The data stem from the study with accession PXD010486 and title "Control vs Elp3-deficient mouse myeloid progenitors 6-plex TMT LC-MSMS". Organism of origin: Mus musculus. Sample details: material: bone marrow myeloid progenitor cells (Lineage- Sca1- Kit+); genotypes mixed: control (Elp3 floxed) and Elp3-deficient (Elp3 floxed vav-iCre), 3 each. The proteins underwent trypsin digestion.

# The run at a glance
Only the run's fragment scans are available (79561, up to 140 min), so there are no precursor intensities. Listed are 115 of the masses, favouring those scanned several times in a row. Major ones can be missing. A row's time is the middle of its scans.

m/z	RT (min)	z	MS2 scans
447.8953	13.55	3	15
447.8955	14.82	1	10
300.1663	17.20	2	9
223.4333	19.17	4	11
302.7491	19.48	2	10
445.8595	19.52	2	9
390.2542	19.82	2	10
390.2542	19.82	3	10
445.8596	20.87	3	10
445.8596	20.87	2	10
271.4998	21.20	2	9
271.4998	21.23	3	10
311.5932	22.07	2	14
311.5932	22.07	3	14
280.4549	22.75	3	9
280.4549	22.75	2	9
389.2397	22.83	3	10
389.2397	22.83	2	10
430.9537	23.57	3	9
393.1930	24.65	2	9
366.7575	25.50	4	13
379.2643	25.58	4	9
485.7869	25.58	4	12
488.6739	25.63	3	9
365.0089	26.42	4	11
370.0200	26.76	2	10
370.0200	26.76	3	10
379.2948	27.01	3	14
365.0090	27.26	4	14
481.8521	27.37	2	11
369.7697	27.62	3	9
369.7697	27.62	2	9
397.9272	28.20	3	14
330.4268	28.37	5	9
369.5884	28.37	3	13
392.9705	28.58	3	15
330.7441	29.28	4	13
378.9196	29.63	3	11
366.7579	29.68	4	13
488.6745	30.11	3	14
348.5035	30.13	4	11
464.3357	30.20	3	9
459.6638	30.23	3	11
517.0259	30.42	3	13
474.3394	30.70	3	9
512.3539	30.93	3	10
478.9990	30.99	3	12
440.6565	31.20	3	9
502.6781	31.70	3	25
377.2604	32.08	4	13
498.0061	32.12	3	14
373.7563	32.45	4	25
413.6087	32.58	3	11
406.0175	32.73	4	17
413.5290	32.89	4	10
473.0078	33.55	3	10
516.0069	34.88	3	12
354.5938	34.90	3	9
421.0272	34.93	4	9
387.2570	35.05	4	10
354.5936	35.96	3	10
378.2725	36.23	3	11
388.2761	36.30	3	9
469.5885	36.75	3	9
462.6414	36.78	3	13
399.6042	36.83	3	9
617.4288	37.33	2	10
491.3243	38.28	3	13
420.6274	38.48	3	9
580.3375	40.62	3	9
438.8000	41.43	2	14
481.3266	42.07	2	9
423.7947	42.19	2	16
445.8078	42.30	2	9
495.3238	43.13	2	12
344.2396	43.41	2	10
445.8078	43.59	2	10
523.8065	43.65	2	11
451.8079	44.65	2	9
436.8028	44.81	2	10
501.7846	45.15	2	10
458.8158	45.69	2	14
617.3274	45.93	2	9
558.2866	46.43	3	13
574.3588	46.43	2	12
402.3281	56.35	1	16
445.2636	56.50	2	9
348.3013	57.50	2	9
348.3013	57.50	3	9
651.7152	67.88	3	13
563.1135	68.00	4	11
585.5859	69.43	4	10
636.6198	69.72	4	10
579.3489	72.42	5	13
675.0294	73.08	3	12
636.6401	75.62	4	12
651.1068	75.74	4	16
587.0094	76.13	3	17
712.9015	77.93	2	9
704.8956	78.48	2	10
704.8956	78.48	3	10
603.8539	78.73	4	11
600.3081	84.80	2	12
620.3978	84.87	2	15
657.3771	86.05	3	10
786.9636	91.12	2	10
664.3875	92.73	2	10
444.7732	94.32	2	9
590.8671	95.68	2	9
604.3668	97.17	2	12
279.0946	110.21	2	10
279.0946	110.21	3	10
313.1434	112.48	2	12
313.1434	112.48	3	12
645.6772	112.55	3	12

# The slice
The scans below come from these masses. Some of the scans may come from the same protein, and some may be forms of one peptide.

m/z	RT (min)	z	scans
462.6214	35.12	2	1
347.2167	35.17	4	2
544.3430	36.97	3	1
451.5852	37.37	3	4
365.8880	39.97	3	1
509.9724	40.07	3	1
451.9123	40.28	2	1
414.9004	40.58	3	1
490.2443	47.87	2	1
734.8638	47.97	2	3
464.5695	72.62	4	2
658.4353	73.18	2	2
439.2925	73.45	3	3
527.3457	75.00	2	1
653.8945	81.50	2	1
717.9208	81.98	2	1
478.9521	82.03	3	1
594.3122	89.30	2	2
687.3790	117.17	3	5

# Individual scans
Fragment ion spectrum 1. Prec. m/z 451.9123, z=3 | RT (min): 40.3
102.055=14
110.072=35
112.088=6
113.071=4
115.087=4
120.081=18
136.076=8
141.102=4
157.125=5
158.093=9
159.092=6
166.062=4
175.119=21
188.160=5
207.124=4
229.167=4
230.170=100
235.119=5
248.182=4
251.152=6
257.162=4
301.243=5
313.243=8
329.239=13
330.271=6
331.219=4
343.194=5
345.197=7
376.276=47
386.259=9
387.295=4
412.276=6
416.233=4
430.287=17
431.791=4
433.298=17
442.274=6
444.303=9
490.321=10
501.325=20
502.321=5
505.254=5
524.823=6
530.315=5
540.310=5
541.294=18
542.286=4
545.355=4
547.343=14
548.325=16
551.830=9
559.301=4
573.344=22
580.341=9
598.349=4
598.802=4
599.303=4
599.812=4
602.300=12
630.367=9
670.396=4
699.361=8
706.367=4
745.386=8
Assignment: (tmt)-N(deam)RGPPPSWGR, probability 0.99
From: Serine/arginine-rich splicing factor 3 (Srsf3, P84104)
Annotated peaks: 112.088 is Imm-R-NH3 | 158.093 is y1-NH3 | 159.092 is Imm-W | 175.119 is y1 | 230.170 is cleaved tag | 251.152 is b2++ | 345.197 is b1 | 416.233 is b6-H2O++ | 505.254 is y4 | 530.315 is a3 | 540.310 is b3-H2O | 541.294 is b3-NH3 | 602.300 is y5 | 699.361 is y6

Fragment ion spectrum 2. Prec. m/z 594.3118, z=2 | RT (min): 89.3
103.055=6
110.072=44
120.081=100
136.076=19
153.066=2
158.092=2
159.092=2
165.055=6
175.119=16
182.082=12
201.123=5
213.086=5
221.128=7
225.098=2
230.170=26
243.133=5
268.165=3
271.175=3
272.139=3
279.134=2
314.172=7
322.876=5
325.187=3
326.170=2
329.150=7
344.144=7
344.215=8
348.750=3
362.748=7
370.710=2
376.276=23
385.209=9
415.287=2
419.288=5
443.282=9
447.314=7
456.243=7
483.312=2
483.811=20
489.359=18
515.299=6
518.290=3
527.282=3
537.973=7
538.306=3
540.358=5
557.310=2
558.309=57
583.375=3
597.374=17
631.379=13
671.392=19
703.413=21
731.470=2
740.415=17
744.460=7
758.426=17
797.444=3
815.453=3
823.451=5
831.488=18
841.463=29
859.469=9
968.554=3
Assignment: (tmt)-NVDLSTFY, probability 0.99
From: Mitochondrial import receptor subunit TOM70 (Tomm70, Q9CZW5)
Annotated peaks: 120.081 is Imm-F | 136.076 is Imm-Y | 182.082 is y1 | 201.123 is internal-LS | 230.170 is cleaved tag | 329.150 is y2 | 344.215 is b1 | 415.287 is a2 | 443.282 is b2 | 558.309 is b3 | 671.392 is b4 | 740.415 is b5-H2O | 758.426 is b5 | 841.463 is b6-H2O | 859.469 is b6

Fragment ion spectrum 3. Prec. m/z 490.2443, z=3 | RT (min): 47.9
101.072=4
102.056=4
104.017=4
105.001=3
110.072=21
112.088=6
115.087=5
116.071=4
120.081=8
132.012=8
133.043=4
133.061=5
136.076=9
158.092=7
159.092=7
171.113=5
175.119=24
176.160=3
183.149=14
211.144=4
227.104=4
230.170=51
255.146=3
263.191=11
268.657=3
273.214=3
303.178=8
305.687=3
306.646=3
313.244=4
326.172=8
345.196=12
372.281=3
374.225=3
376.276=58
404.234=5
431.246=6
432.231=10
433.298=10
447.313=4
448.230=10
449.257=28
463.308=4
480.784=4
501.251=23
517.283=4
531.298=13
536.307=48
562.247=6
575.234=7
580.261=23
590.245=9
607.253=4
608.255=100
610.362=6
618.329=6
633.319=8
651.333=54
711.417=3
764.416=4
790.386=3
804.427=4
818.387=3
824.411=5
Assignment: no reliable match

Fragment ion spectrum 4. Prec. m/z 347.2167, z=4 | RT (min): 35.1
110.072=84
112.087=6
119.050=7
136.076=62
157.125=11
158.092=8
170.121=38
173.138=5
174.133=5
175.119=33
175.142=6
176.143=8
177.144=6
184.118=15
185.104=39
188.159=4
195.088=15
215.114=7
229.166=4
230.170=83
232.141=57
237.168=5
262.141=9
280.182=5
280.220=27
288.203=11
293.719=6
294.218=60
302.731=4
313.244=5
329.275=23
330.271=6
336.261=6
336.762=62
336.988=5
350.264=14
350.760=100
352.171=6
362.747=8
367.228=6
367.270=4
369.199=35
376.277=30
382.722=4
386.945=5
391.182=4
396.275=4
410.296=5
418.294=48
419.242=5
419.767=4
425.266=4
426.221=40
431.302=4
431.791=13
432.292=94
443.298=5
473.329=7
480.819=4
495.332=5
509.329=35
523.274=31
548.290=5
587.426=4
Assignment: (tmt)-K(tmt)IYPGHGR, probability 0.99
From: Large ribosomal subunit protein eL24 (Rpl24, Q8BP67)
Annotated peaks: 110.072 is Imm-H | 112.087 is Imm-R-NH3 | 136.076 is Imm-Y | 158.092 is y1-NH3 | 175.119 is y1 | 185.104 is y3++ | 195.088 is internal-GH | 215.114 is y2-NH3 | 230.170 is cleaved tag | 232.141 is y2 | 262.141 is y5++ | 294.218 is b1++ | 350.760 is b2++ | 352.171 is y3-NH3 | 369.199 is y3 | 426.221 is y4 | 432.292 is b3++ | 480.819 is b4++ | 509.329 is b5++ | 523.274 is y5 | 587.426 is b1

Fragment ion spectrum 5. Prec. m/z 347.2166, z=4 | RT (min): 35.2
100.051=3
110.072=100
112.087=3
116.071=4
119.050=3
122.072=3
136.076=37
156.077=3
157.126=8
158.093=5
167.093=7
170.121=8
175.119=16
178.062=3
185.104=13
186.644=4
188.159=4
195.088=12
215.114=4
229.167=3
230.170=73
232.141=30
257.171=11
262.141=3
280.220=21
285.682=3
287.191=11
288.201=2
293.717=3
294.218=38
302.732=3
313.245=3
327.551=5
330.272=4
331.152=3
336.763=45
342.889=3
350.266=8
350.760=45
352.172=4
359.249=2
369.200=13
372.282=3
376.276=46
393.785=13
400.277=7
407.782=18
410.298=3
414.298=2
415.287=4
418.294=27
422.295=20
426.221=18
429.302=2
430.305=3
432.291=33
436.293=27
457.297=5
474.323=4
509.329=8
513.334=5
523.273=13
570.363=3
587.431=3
Same precursor as scan 4 and at about the same time. Shared peaks include scan 4's b5++, y1, y2, y3, y3++, y4, y5 and y5++.
Assignment: (tmt)-K(tmt)IYPGHGR, probability 0.99
From: Large ribosomal subunit protein eL24 (Rpl24, Q8BP67)
Annotated peaks: 110.072 is Imm-H | 112.087 is Imm-R-NH3 | 136.076 is Imm-Y | 158.093 is y1-NH3 | 167.093 is internal-GH-CO | 175.119 is y1 | 185.104 is y3++ | 195.088 is internal-GH | 215.114 is y2-NH3 | 230.170 is cleaved tag | 232.141 is y2 | 262.141 is y5++ | 294.218 is b1++ | 350.760 is b2++ | 352.172 is y3-NH3 | 369.200 is y3 | 426.221 is y4 | 432.291 is b3++ | 509.329 is b5++ | 523.273 is y5 | 587.431 is b1

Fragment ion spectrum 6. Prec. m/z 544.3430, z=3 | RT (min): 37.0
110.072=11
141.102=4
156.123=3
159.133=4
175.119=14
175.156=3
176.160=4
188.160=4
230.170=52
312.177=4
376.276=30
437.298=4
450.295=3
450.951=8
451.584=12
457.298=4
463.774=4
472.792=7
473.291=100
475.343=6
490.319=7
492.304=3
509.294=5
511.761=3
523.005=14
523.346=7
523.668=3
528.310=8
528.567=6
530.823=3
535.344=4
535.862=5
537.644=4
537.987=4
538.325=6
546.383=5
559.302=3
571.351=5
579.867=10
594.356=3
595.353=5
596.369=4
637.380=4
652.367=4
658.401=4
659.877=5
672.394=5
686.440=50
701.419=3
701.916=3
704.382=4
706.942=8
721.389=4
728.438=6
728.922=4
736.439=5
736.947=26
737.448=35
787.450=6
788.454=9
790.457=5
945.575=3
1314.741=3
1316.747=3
Assignment: K(tmt)DK(tmt)DPVNK(tmt), probability 0.65
From: Small ribosomal subunit protein eS25 (Rps25, P62852), if the peptide is right
Annotated peaks: 230.170 is cleaved tag | 376.276 is y1 | 473.291 is b2 | 490.319 is y2 | 571.351 is b6++ | 579.867 is y6++ | 637.380 is y7++ | 686.440 is y4 | 945.575 is b4

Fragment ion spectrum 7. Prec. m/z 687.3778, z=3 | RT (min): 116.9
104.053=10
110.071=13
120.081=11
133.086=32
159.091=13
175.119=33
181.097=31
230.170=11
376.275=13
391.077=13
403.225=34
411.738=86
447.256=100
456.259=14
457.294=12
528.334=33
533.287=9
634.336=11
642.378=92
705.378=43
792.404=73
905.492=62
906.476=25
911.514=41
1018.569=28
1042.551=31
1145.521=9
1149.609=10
Assignment: (tmt)-NIANPTAMLLSATNMLR, probability 0.99
From: Isocitrate dehydrogenase [NAD] subunit, mitochondrial (Idh3b, Q91VA7)
Annotated peaks: 104.053 is Imm-M | 175.119 is y1 | 230.170 is cleaved tag | 457.294 is b2 | 528.334 is b3 | 533.287 is y4 | 634.336 is y5 | 642.378 is b4 | 705.378 is y6 | 792.404 is y7 | 905.492 is y8 | 911.514 is b7 | 1018.569 is y9 | 1042.551 is b8 | 1149.609 is y10

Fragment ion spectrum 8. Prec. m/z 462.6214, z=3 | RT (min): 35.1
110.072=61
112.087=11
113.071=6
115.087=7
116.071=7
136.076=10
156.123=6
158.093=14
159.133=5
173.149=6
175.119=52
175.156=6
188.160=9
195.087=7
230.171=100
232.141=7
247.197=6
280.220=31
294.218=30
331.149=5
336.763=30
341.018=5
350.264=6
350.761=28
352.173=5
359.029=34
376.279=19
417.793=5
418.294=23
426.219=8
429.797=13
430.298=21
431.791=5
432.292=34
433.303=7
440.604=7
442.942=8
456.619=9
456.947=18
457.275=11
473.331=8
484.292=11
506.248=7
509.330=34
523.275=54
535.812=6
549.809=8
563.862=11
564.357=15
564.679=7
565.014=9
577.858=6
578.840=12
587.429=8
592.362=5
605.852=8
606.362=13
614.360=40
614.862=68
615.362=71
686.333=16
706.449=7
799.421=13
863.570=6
The same neutral mass as scan 4, at another charge and at about the same time. The peaks in common include scan 4's b1++, b2++, b3++, b5++, y1, y2, y4 and y5.
Assignment: (tmt)-K(tmt)IYPGHGR, probability 0.99
From: Large ribosomal subunit protein eL24 (Rpl24, Q8BP67)
Annotated peaks: 110.072 is Imm-H | 112.087 is Imm-R-NH3 | 136.076 is Imm-Y | 158.093 is y1-NH3 | 175.119 is y1 | 230.171 is cleaved tag | 232.141 is y2 | 294.218 is b1++ | 350.761 is b2++ | 352.173 is y3-NH3 | 426.219 is y4 | 432.292 is b3++ | 456.619 is prec-H2O+++ | 456.947 is prec-NH3+++ | 506.248 is y5-NH3 | 509.330 is b5++ | 523.275 is y5 | 577.858 is b6++ | 587.429 is b1 | 606.362 is b7++ | 686.333 is y6 | 799.421 is y7 | 863.570 is b3

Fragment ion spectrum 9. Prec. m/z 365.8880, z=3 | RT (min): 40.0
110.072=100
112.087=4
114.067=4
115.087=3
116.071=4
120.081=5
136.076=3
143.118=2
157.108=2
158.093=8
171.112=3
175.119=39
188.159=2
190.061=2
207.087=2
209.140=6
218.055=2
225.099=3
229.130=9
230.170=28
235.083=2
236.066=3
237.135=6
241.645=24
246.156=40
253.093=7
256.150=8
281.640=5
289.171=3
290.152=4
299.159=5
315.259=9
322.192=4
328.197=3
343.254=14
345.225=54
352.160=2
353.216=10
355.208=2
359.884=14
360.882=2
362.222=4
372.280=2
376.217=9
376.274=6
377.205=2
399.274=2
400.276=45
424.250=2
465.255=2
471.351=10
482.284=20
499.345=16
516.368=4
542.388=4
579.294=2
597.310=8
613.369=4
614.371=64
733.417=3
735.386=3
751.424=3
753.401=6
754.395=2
Assignment: (tmt)-IGVDHVAR, probability 0.99
From: COP9 signalosome complex subunit 6 (Cops6, O88545)
Annotated peaks: 110.072 is Imm-H | 112.087 is Imm-R-NH3 | 143.118 is internal-VA-CO | 157.108 is y1-H2O | 158.093 is y1-NH3 | 171.112 is internal-VA | 175.119 is y1 | 209.140 is internal-HV-CO | 225.099 is internal-DH-CO | 229.130 is y2-NH3 | 230.170 is cleaved tag | 237.135 is internal-HV | 241.645 is y4++ | 246.156 is y2 | 253.093 is internal-DH | 290.152 is y5-H2O++ | 299.159 is y5++ | 315.259 is a1 | 328.197 is y3-NH3 | 343.254 is b1 | 345.225 is y3 | 352.160 is internal-VDH | 359.884 is prec-H2O+++ | 372.280 is a2 | 376.217 is b5++ | 377.205 is y7++ | 400.276 is b2 | 465.255 is y4-NH3 | 471.351 is a3 | 482.284 is y4 | 499.345 is b3 | 597.310 is y5 | 614.371 is b4 | 733.417 is b5-H2O | 735.386 is y7-H2O | 751.424 is b5 | 753.401 is y7

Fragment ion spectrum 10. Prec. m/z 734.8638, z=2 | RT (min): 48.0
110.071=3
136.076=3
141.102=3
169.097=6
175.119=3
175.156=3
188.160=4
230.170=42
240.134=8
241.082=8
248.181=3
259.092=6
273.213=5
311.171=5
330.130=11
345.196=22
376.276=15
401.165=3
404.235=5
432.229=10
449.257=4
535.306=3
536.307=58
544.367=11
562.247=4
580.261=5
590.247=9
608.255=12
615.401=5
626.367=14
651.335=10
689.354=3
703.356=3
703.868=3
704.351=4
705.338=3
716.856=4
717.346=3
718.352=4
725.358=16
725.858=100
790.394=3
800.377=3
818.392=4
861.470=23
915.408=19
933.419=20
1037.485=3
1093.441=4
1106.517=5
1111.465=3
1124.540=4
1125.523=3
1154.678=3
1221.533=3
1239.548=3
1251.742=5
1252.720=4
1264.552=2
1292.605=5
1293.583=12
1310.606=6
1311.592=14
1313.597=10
Assignment: no peptide assigned

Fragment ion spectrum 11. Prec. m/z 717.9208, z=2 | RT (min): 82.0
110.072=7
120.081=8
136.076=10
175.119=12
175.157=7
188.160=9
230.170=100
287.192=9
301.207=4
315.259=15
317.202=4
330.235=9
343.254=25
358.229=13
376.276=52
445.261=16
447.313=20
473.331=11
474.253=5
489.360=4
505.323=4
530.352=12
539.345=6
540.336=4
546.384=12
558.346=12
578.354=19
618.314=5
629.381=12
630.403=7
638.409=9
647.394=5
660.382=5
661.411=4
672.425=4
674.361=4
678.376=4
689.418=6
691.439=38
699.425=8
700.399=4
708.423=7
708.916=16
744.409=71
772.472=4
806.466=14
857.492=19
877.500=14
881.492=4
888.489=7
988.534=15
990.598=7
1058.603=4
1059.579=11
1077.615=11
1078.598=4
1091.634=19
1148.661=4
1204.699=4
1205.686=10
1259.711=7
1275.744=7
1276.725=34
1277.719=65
Assignment: (tmt)-GASLADIMAK(tmt), probability 0.99
From: Large ribosomal subunit protein eL24 (Rpl24, Q8BP67)
Annotated peaks: 230.170 is cleaved tag | 287.192 is b1 | 330.235 is a2 | 358.229 is b2 | 376.276 is y1 | 445.261 is b3 | 447.313 is y2 | 530.352 is a4 | 540.336 is b4-H2O | 558.346 is b4 | 578.354 is y3 | 629.381 is b5 | 691.439 is y4 | 708.916 is prec-H2O++ | 744.409 is b6 | 806.466 is y5 | 857.492 is b7 | 877.500 is y6 | 988.534 is b8 | 1059.579 is b9 | 1077.615 is y8 | 1148.661 is y9

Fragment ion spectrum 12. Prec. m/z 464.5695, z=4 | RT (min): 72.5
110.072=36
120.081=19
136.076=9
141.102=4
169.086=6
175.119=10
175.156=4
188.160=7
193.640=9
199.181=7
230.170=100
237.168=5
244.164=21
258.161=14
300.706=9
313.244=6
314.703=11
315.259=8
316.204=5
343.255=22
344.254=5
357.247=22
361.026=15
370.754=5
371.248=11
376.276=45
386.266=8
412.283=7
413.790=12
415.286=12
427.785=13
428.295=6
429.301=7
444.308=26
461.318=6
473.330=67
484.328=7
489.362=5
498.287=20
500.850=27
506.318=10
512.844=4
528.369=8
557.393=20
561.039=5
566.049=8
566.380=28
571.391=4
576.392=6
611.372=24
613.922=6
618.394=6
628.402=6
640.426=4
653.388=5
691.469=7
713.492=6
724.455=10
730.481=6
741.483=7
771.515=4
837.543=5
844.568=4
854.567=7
Assignment: (tmt)-RELILLGK(tmt)PK(tmt) with an M+1 precursor, probability 0.99
From: Transcription factor A, mitochondrial (Tfam, P40630)
Annotated peaks: 193.640 is b1++ | 230.170 is cleaved tag | 237.168 is y2++ | 258.161 is b2++ | 314.703 is b3++ | 371.248 is b4++ | 376.276 is y1 | 415.286 is internal-GK(tmt) | 427.785 is b5++ | 444.308 is y4++ | 461.318 is b8+++ | 473.330 is y2 | 484.328 is b6++ | 498.287 is b2-NH3 | 500.850 is y5++ | 512.844 is b7++ | 528.369 is internal-LGK(tmt) | 557.393 is y6++ | 611.372 is b3-NH3 | 628.402 is b3 | 691.469 is b8++ | 713.492 is a4 | 724.455 is b4-NH3 | 741.483 is b4 | 837.543 is b5-NH3 | 854.567 is b5

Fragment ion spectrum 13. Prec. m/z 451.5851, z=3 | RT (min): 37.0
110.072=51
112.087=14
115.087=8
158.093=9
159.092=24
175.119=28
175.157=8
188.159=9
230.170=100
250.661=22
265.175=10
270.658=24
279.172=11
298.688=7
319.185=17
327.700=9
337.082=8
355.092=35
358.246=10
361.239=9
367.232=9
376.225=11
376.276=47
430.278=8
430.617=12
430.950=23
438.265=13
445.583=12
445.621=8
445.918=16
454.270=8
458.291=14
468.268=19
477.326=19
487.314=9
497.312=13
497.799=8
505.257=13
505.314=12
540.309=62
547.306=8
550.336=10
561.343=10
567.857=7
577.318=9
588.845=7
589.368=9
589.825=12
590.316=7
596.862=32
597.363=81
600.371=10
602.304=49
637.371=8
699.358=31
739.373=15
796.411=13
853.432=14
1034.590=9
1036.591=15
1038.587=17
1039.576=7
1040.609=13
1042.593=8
Against scan 1, this peptide measures about 0.98 Da lighter. The peaks in common include that scan's y1, y4, y5 and y6. Moved by the same mass, divided by the ion's charge: scan 1's b2++ to 250.661.
Assignment: (tmt)-NRGPPPSWGR, probability 0.99
From: Serine/arginine-rich splicing factor 3 (Srsf3, P84104)
Annotated peaks: 112.087 is Imm-R-NH3 | 158.093 is y1-NH3 | 159.092 is Imm-W | 175.119 is y1 | 230.170 is cleaved tag | 250.661 is b2++ | 270.658 is b3-NH3++ | 279.172 is b3++ | 319.185 is b4-NH3++ | 327.700 is b4++ | 376.225 is b5++ | 445.583 is prec-H2O+++ | 445.918 is prec-H2O+++ 13C | 468.268 is b7++ | 505.257 is y4 | 540.309 is b3-NH3 | 602.304 is y5 | 699.358 is y6 | 796.411 is y7 | 853.432 is y8

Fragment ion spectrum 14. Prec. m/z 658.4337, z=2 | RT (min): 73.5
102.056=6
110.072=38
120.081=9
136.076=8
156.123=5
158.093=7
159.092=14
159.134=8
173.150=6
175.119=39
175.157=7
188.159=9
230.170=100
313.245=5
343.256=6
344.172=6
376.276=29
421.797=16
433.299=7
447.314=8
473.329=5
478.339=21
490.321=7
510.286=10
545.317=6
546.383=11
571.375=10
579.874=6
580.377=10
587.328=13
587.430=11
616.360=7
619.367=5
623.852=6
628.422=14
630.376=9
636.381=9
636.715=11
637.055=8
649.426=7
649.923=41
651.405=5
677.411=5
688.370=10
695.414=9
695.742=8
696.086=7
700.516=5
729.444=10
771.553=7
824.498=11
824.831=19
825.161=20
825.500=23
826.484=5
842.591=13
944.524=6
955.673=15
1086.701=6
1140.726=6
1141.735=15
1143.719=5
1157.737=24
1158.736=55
Assignment: (tmt)-K(tmt)IAALWR, probability 0.99
From: Transcription factor A, mitochondrial (Tfam, P40630)
Annotated peaks: 158.093 is y1-NH3 | 159.092 is Imm-W | 175.119 is y1 | 230.170 is cleaved tag | 344.172 is y2-NH3 | 421.797 is b4++ | 478.339 is b5++ | 545.317 is y4 | 571.375 is b6++ | 587.430 is b1 | 616.360 is y5 | 649.426 is prec-H2O++ | 649.923 is prec-NH3++ | 700.516 is b2 | 729.444 is y6 | 771.553 is b3 | 842.591 is b4 | 955.673 is b5

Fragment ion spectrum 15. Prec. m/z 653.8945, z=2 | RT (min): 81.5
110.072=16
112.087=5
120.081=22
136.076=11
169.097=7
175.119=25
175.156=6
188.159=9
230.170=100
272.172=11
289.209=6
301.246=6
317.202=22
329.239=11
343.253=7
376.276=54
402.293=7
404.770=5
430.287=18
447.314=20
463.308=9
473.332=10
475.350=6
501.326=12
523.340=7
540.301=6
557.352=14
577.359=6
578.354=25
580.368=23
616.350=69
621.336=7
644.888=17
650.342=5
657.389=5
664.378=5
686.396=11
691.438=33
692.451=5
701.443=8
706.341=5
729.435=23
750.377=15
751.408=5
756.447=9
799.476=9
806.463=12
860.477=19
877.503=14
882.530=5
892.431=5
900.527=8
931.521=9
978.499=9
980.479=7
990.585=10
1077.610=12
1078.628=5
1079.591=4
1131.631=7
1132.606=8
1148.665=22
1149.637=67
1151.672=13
Compared with scan 11, the neutral mass is about 128.05 Da lighter. Shared peaks include scan 11's y1, y2, y3, y4, y5 and y6. Moved by the same mass: scan 11's b3 to 317.202 (b1 here), b4 to 430.287 (b2 here), b5 to 501.326 (b3 here), b6 to 616.350 (b4 here), b7 to 729.435 (b5 here).
Assignment: (tmt)-SLADIMAK(tmt), probability 0.99
From: Large ribosomal subunit protein eL24 (Rpl24, Q8BP67)
Annotated peaks: 230.170 is cleaved tag | 289.209 is a1 | 317.202 is b1 | 376.276 is y1 | 402.293 is a2 | 430.287 is b2 | 447.314 is y2 | 473.332 is a3 | 501.326 is b3 | 578.354 is y3 | 616.350 is b4 | 644.888 is prec-H2O++ | 691.438 is y4 | 701.443 is a5 | 729.435 is b5 | 806.463 is y5 | 860.477 is b6 | 877.503 is y6 | 931.521 is b7 | 990.585 is y7

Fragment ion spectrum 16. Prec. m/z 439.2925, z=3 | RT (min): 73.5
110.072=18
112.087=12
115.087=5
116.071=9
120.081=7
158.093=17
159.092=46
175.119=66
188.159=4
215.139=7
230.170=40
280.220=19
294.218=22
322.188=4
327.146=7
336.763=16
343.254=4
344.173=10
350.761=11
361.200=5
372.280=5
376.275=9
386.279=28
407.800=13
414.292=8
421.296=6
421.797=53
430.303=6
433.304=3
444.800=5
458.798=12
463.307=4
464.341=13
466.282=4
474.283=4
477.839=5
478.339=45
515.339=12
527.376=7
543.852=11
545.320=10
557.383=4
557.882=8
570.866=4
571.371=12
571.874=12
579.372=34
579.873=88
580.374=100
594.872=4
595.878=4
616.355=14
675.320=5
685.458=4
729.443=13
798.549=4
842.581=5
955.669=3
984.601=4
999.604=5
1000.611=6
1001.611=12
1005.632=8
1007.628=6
The same neutral mass as scan 14, in a different charge state and at about the same time. Shared peaks include that scan's b4, b4++, b5, b5++, y1, y4, y5 and y6.
Assignment: (tmt)-K(tmt)IAALWR, probability 0.99
From: Transcription factor A, mitochondrial (Tfam, P40630)
Annotated peaks: 112.087 is Imm-R-NH3 | 158.093 is y1-NH3 | 159.092 is Imm-W | 175.119 is y1 | 230.170 is cleaved tag | 294.218 is b1++ | 344.173 is y2-NH3 | 350.761 is b2++ | 361.200 is y2 | 386.279 is b3++ | 421.797 is b4++ | 474.283 is y3 | 478.339 is b5++ | 545.320 is y4 | 616.355 is y5 | 729.443 is y6 | 842.581 is b4 | 955.669 is b5

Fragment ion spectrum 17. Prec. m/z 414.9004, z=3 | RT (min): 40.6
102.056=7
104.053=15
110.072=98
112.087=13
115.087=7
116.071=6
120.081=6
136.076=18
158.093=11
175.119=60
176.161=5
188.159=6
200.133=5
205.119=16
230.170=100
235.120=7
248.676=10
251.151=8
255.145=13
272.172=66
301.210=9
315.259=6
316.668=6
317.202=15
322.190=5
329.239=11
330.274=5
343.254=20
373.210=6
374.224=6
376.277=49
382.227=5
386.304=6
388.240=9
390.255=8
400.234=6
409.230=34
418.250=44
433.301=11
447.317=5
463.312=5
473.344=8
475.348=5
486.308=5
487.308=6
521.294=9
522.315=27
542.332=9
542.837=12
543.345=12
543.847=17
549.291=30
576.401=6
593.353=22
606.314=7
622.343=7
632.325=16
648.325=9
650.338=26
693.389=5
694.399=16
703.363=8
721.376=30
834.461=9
Assignment: (tmt)-STMTALHPR, probability 0.99
From: Epididymis-specific alpha-mannosidase (Man2b2, O54782)
Annotated peaks: 104.053 is Imm-M | 110.072 is Imm-H | 112.087 is Imm-R-NH3 | 158.093 is y1-NH3 | 175.119 is y1 | 205.119 is y3++ | 230.170 is cleaved tag | 235.120 is internal-HP | 251.151 is internal-LH | 255.145 is y2-NH3 | 272.172 is y2 | 317.202 is b1 | 322.190 is internal-ALH | 390.255 is a2 | 409.230 is y3 | 418.250 is b2 | 521.294 is a3 | 522.315 is y4 | 549.291 is b3 | 593.353 is y5 | 622.343 is a4 | 632.325 is b4-H2O | 650.338 is b4 | 694.399 is y6 | 703.363 is b5-H2O | 721.376 is b5 | 834.461 is b6

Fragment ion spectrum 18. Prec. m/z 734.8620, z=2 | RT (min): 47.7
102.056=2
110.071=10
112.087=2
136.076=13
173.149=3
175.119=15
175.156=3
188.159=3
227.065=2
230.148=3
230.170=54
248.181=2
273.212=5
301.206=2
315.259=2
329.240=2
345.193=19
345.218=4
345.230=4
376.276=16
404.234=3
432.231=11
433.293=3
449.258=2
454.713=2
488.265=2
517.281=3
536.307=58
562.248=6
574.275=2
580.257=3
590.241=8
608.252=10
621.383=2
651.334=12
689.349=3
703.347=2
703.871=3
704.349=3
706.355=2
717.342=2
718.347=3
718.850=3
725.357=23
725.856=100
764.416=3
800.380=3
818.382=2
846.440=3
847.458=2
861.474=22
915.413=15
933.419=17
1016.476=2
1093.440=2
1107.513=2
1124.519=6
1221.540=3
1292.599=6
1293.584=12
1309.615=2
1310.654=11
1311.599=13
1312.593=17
Assignment: unidentified

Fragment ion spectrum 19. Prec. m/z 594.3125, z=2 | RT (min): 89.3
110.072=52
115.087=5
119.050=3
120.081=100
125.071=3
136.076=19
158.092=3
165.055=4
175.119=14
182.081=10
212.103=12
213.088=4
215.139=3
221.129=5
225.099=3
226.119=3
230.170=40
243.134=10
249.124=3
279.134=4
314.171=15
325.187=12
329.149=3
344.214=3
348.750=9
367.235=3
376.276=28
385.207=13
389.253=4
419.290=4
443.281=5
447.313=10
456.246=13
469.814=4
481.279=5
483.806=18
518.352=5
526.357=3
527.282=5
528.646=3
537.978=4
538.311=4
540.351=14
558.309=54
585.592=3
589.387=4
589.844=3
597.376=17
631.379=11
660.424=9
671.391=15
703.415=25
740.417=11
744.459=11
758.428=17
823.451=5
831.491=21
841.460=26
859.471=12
Same precursor as scan 2 and at about the same time. Shared peaks include scan 2's b1, b2, b3, b4, b5, b6, y1 and y2.
Assignment: (tmt)-NVDLSTFY, probability 0.99
From: Mitochondrial import receptor subunit TOM70 (Tomm70, Q9CZW5)
Annotated peaks: 120.081 is Imm-F | 136.076 is Imm-Y | 182.081 is y1 | 230.170 is cleaved tag | 329.149 is y2 | 344.214 is b1 | 443.281 is b2 | 558.309 is b3 | 671.391 is b4 | 740.417 is b5-H2O | 758.428 is b5 | 841.460 is b6-H2O | 859.471 is b6

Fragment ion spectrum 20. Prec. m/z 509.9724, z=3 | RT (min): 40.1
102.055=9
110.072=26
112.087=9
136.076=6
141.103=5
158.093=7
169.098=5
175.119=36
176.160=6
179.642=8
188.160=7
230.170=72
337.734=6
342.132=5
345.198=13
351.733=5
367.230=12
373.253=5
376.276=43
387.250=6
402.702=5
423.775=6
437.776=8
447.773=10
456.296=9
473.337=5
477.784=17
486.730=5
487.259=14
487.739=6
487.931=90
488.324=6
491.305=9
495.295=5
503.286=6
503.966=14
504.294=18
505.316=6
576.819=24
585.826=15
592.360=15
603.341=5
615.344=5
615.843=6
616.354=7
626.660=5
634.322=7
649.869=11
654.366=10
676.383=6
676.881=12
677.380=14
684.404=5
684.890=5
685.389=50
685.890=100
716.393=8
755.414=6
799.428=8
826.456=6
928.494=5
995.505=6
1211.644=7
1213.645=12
Assignment: (tmt)-DK(tmt)ATYDK(tmt), probability 0.99
From: Small ribosomal subunit protein eS25 (Rps25, P62852)
Annotated peaks: 136.076 is Imm-Y | 230.170 is cleaved tag | 345.198 is b1 | 351.733 is b2++ | 376.276 is y1 | 387.250 is b3++ | 437.776 is b4++ | 491.305 is y2 | 503.966 is prec-H2O+++ | 504.294 is prec-NH3+++ | 576.819 is b6++ | 592.360 is y6++ | 654.366 is y3 | 755.414 is y4 | 826.456 is y5

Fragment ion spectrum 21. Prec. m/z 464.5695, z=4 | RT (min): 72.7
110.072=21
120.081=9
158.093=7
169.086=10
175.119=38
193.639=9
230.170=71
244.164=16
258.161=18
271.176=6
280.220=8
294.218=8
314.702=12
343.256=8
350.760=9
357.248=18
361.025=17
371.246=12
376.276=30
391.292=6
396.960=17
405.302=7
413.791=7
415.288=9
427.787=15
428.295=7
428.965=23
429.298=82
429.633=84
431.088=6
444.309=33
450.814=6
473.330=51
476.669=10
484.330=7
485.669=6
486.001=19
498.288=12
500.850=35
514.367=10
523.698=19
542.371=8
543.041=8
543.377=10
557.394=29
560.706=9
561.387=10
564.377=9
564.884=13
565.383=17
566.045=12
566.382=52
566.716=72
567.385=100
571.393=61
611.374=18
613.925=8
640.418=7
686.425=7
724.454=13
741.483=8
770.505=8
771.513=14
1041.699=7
Assignment: (tmt)-RELILLGK(tmt)PK(tmt) with an M+1 precursor, probability 0.99
From: Transcription factor A, mitochondrial (Tfam, P40630)
Annotated peaks: 193.639 is b1++ | 230.170 is cleaved tag | 258.161 is b2++ | 314.702 is b3++ | 371.246 is b4++ | 376.276 is y1 | 427.787 is b5++ | 444.309 is y4++ | 473.330 is y2 | 484.330 is b6++ | 498.288 is b2-NH3 | 500.850 is y5++ | 557.394 is y6++ | 611.374 is b3-NH3 | 724.454 is b4-NH3 | 741.483 is b4

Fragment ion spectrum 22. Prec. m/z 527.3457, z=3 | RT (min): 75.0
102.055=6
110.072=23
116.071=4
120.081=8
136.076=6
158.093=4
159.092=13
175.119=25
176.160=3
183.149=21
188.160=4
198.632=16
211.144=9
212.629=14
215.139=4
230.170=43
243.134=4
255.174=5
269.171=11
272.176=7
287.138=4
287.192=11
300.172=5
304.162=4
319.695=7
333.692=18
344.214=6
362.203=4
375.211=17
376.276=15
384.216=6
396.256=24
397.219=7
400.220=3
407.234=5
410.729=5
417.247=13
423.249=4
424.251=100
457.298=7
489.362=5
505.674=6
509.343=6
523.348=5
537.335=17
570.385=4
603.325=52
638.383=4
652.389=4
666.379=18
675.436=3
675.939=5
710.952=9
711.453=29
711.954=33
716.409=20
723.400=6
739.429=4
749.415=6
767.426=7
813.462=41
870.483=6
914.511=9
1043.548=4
Assignment: (tmt)-NLIK(tmt)EFK(tmt) with an M+1 precursor, probability 0.75
From: Developmentally-regulated GTP-binding protein 1 (Drg1, P32233), if the peptide is right
Annotated peaks: 102.055 is Imm-E | 120.081 is Imm-F | 230.170 is cleaved tag | 344.214 is b1 | 376.276 is y1 | 457.298 is b2 | 523.348 is y2 | 570.385 is b3 | 652.389 is y3

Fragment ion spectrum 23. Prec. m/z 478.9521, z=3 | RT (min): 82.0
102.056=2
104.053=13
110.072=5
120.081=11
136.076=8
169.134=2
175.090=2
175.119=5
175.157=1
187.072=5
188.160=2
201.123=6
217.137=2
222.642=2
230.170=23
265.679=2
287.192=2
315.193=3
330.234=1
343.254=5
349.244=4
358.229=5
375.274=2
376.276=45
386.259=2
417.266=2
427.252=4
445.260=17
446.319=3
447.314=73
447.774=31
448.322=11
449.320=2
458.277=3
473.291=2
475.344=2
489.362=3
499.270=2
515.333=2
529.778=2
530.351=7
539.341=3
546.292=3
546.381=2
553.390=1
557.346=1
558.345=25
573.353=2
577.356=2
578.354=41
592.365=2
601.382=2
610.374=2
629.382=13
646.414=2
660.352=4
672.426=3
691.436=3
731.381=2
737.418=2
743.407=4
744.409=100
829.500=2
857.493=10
Same neutral mass as scan 11, in a different charge state and at about the same time. The peaks in common include scan 11's b4, b5, b6, b7, y1, y2, y3 and y4.
Assignment: (tmt)-GASLADIMAK(tmt), probability 0.99
From: Large ribosomal subunit protein eL24 (Rpl24, Q8BP67)
Annotated peaks: 104.053 is Imm-M | 187.072 is internal-AD | 201.123 is internal-SL | 230.170 is cleaved tag | 287.192 is b1 | 330.234 is a2 | 358.229 is b2 | 376.276 is y1 | 417.266 is a3 | 427.252 is b3-H2O | 445.260 is b3 | 447.314 is y2 | 530.351 is a4 | 558.345 is b4 | 578.354 is y3 | 629.382 is b5 | 691.436 is y4 | 744.409 is b6 | 829.500 is a7 | 857.493 is b7

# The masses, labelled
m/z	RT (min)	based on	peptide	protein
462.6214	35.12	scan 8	(tmt)-K(tmt)IYPGHGR	Rpl24
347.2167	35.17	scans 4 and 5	(tmt)-K(tmt)IYPGHGR	Rpl24
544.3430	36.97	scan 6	K(tmt)DK(tmt)DPVNK(tmt) (uncertain)	Rps25, if the peptide is right
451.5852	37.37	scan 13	(tmt)-NRGPPPSWGR	Srsf3
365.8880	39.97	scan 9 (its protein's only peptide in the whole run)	(tmt)-IGVDHVAR	Cops6 (rests on one peptide)
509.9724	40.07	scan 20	(tmt)-DK(tmt)ATYDK(tmt)	Rps25
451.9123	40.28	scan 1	(tmt)-N(deam)RGPPPSWGR	Srsf3
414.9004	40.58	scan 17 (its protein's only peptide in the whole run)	(tmt)-STMTALHPR	Man2b2 (rests on one peptide)
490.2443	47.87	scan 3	no label	-
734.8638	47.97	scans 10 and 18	no label	-
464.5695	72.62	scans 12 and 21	(tmt)-RELILLGK(tmt)PK(tmt) with an M+1 precursor	Tfam
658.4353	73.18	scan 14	(tmt)-K(tmt)IAALWR	Tfam
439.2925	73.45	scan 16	(tmt)-K(tmt)IAALWR	Tfam
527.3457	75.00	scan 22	(tmt)-NLIK(tmt)EFK(tmt) with an M+1 precursor (uncertain)	Drg1, if the peptide is right
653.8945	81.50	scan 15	(tmt)-SLADIMAK(tmt)	Rpl24
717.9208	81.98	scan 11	(tmt)-GASLADIMAK(tmt)	Rpl24
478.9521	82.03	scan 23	(tmt)-GASLADIMAK(tmt)	Rpl24
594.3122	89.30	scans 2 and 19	(tmt)-NVDLSTFY	Tomm70
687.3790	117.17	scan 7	(tmt)-NIANPTAMLLSATNMLR	Idh3b

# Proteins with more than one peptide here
- Scans 4, 5, 8, 11, 15 and 23: 3 peptides of Large ribosomal subunit protein eL24 (Rpl24, Q8BP67). These scans cover residues 12-19 and 84-93 of its 157 residues.
- Scans 12, 14, 16 and 21: 2 peptides of Transcription factor A, mitochondrial (Tfam, P40630). These scans cover residues 82-88 and 146-155 of its 243 residues.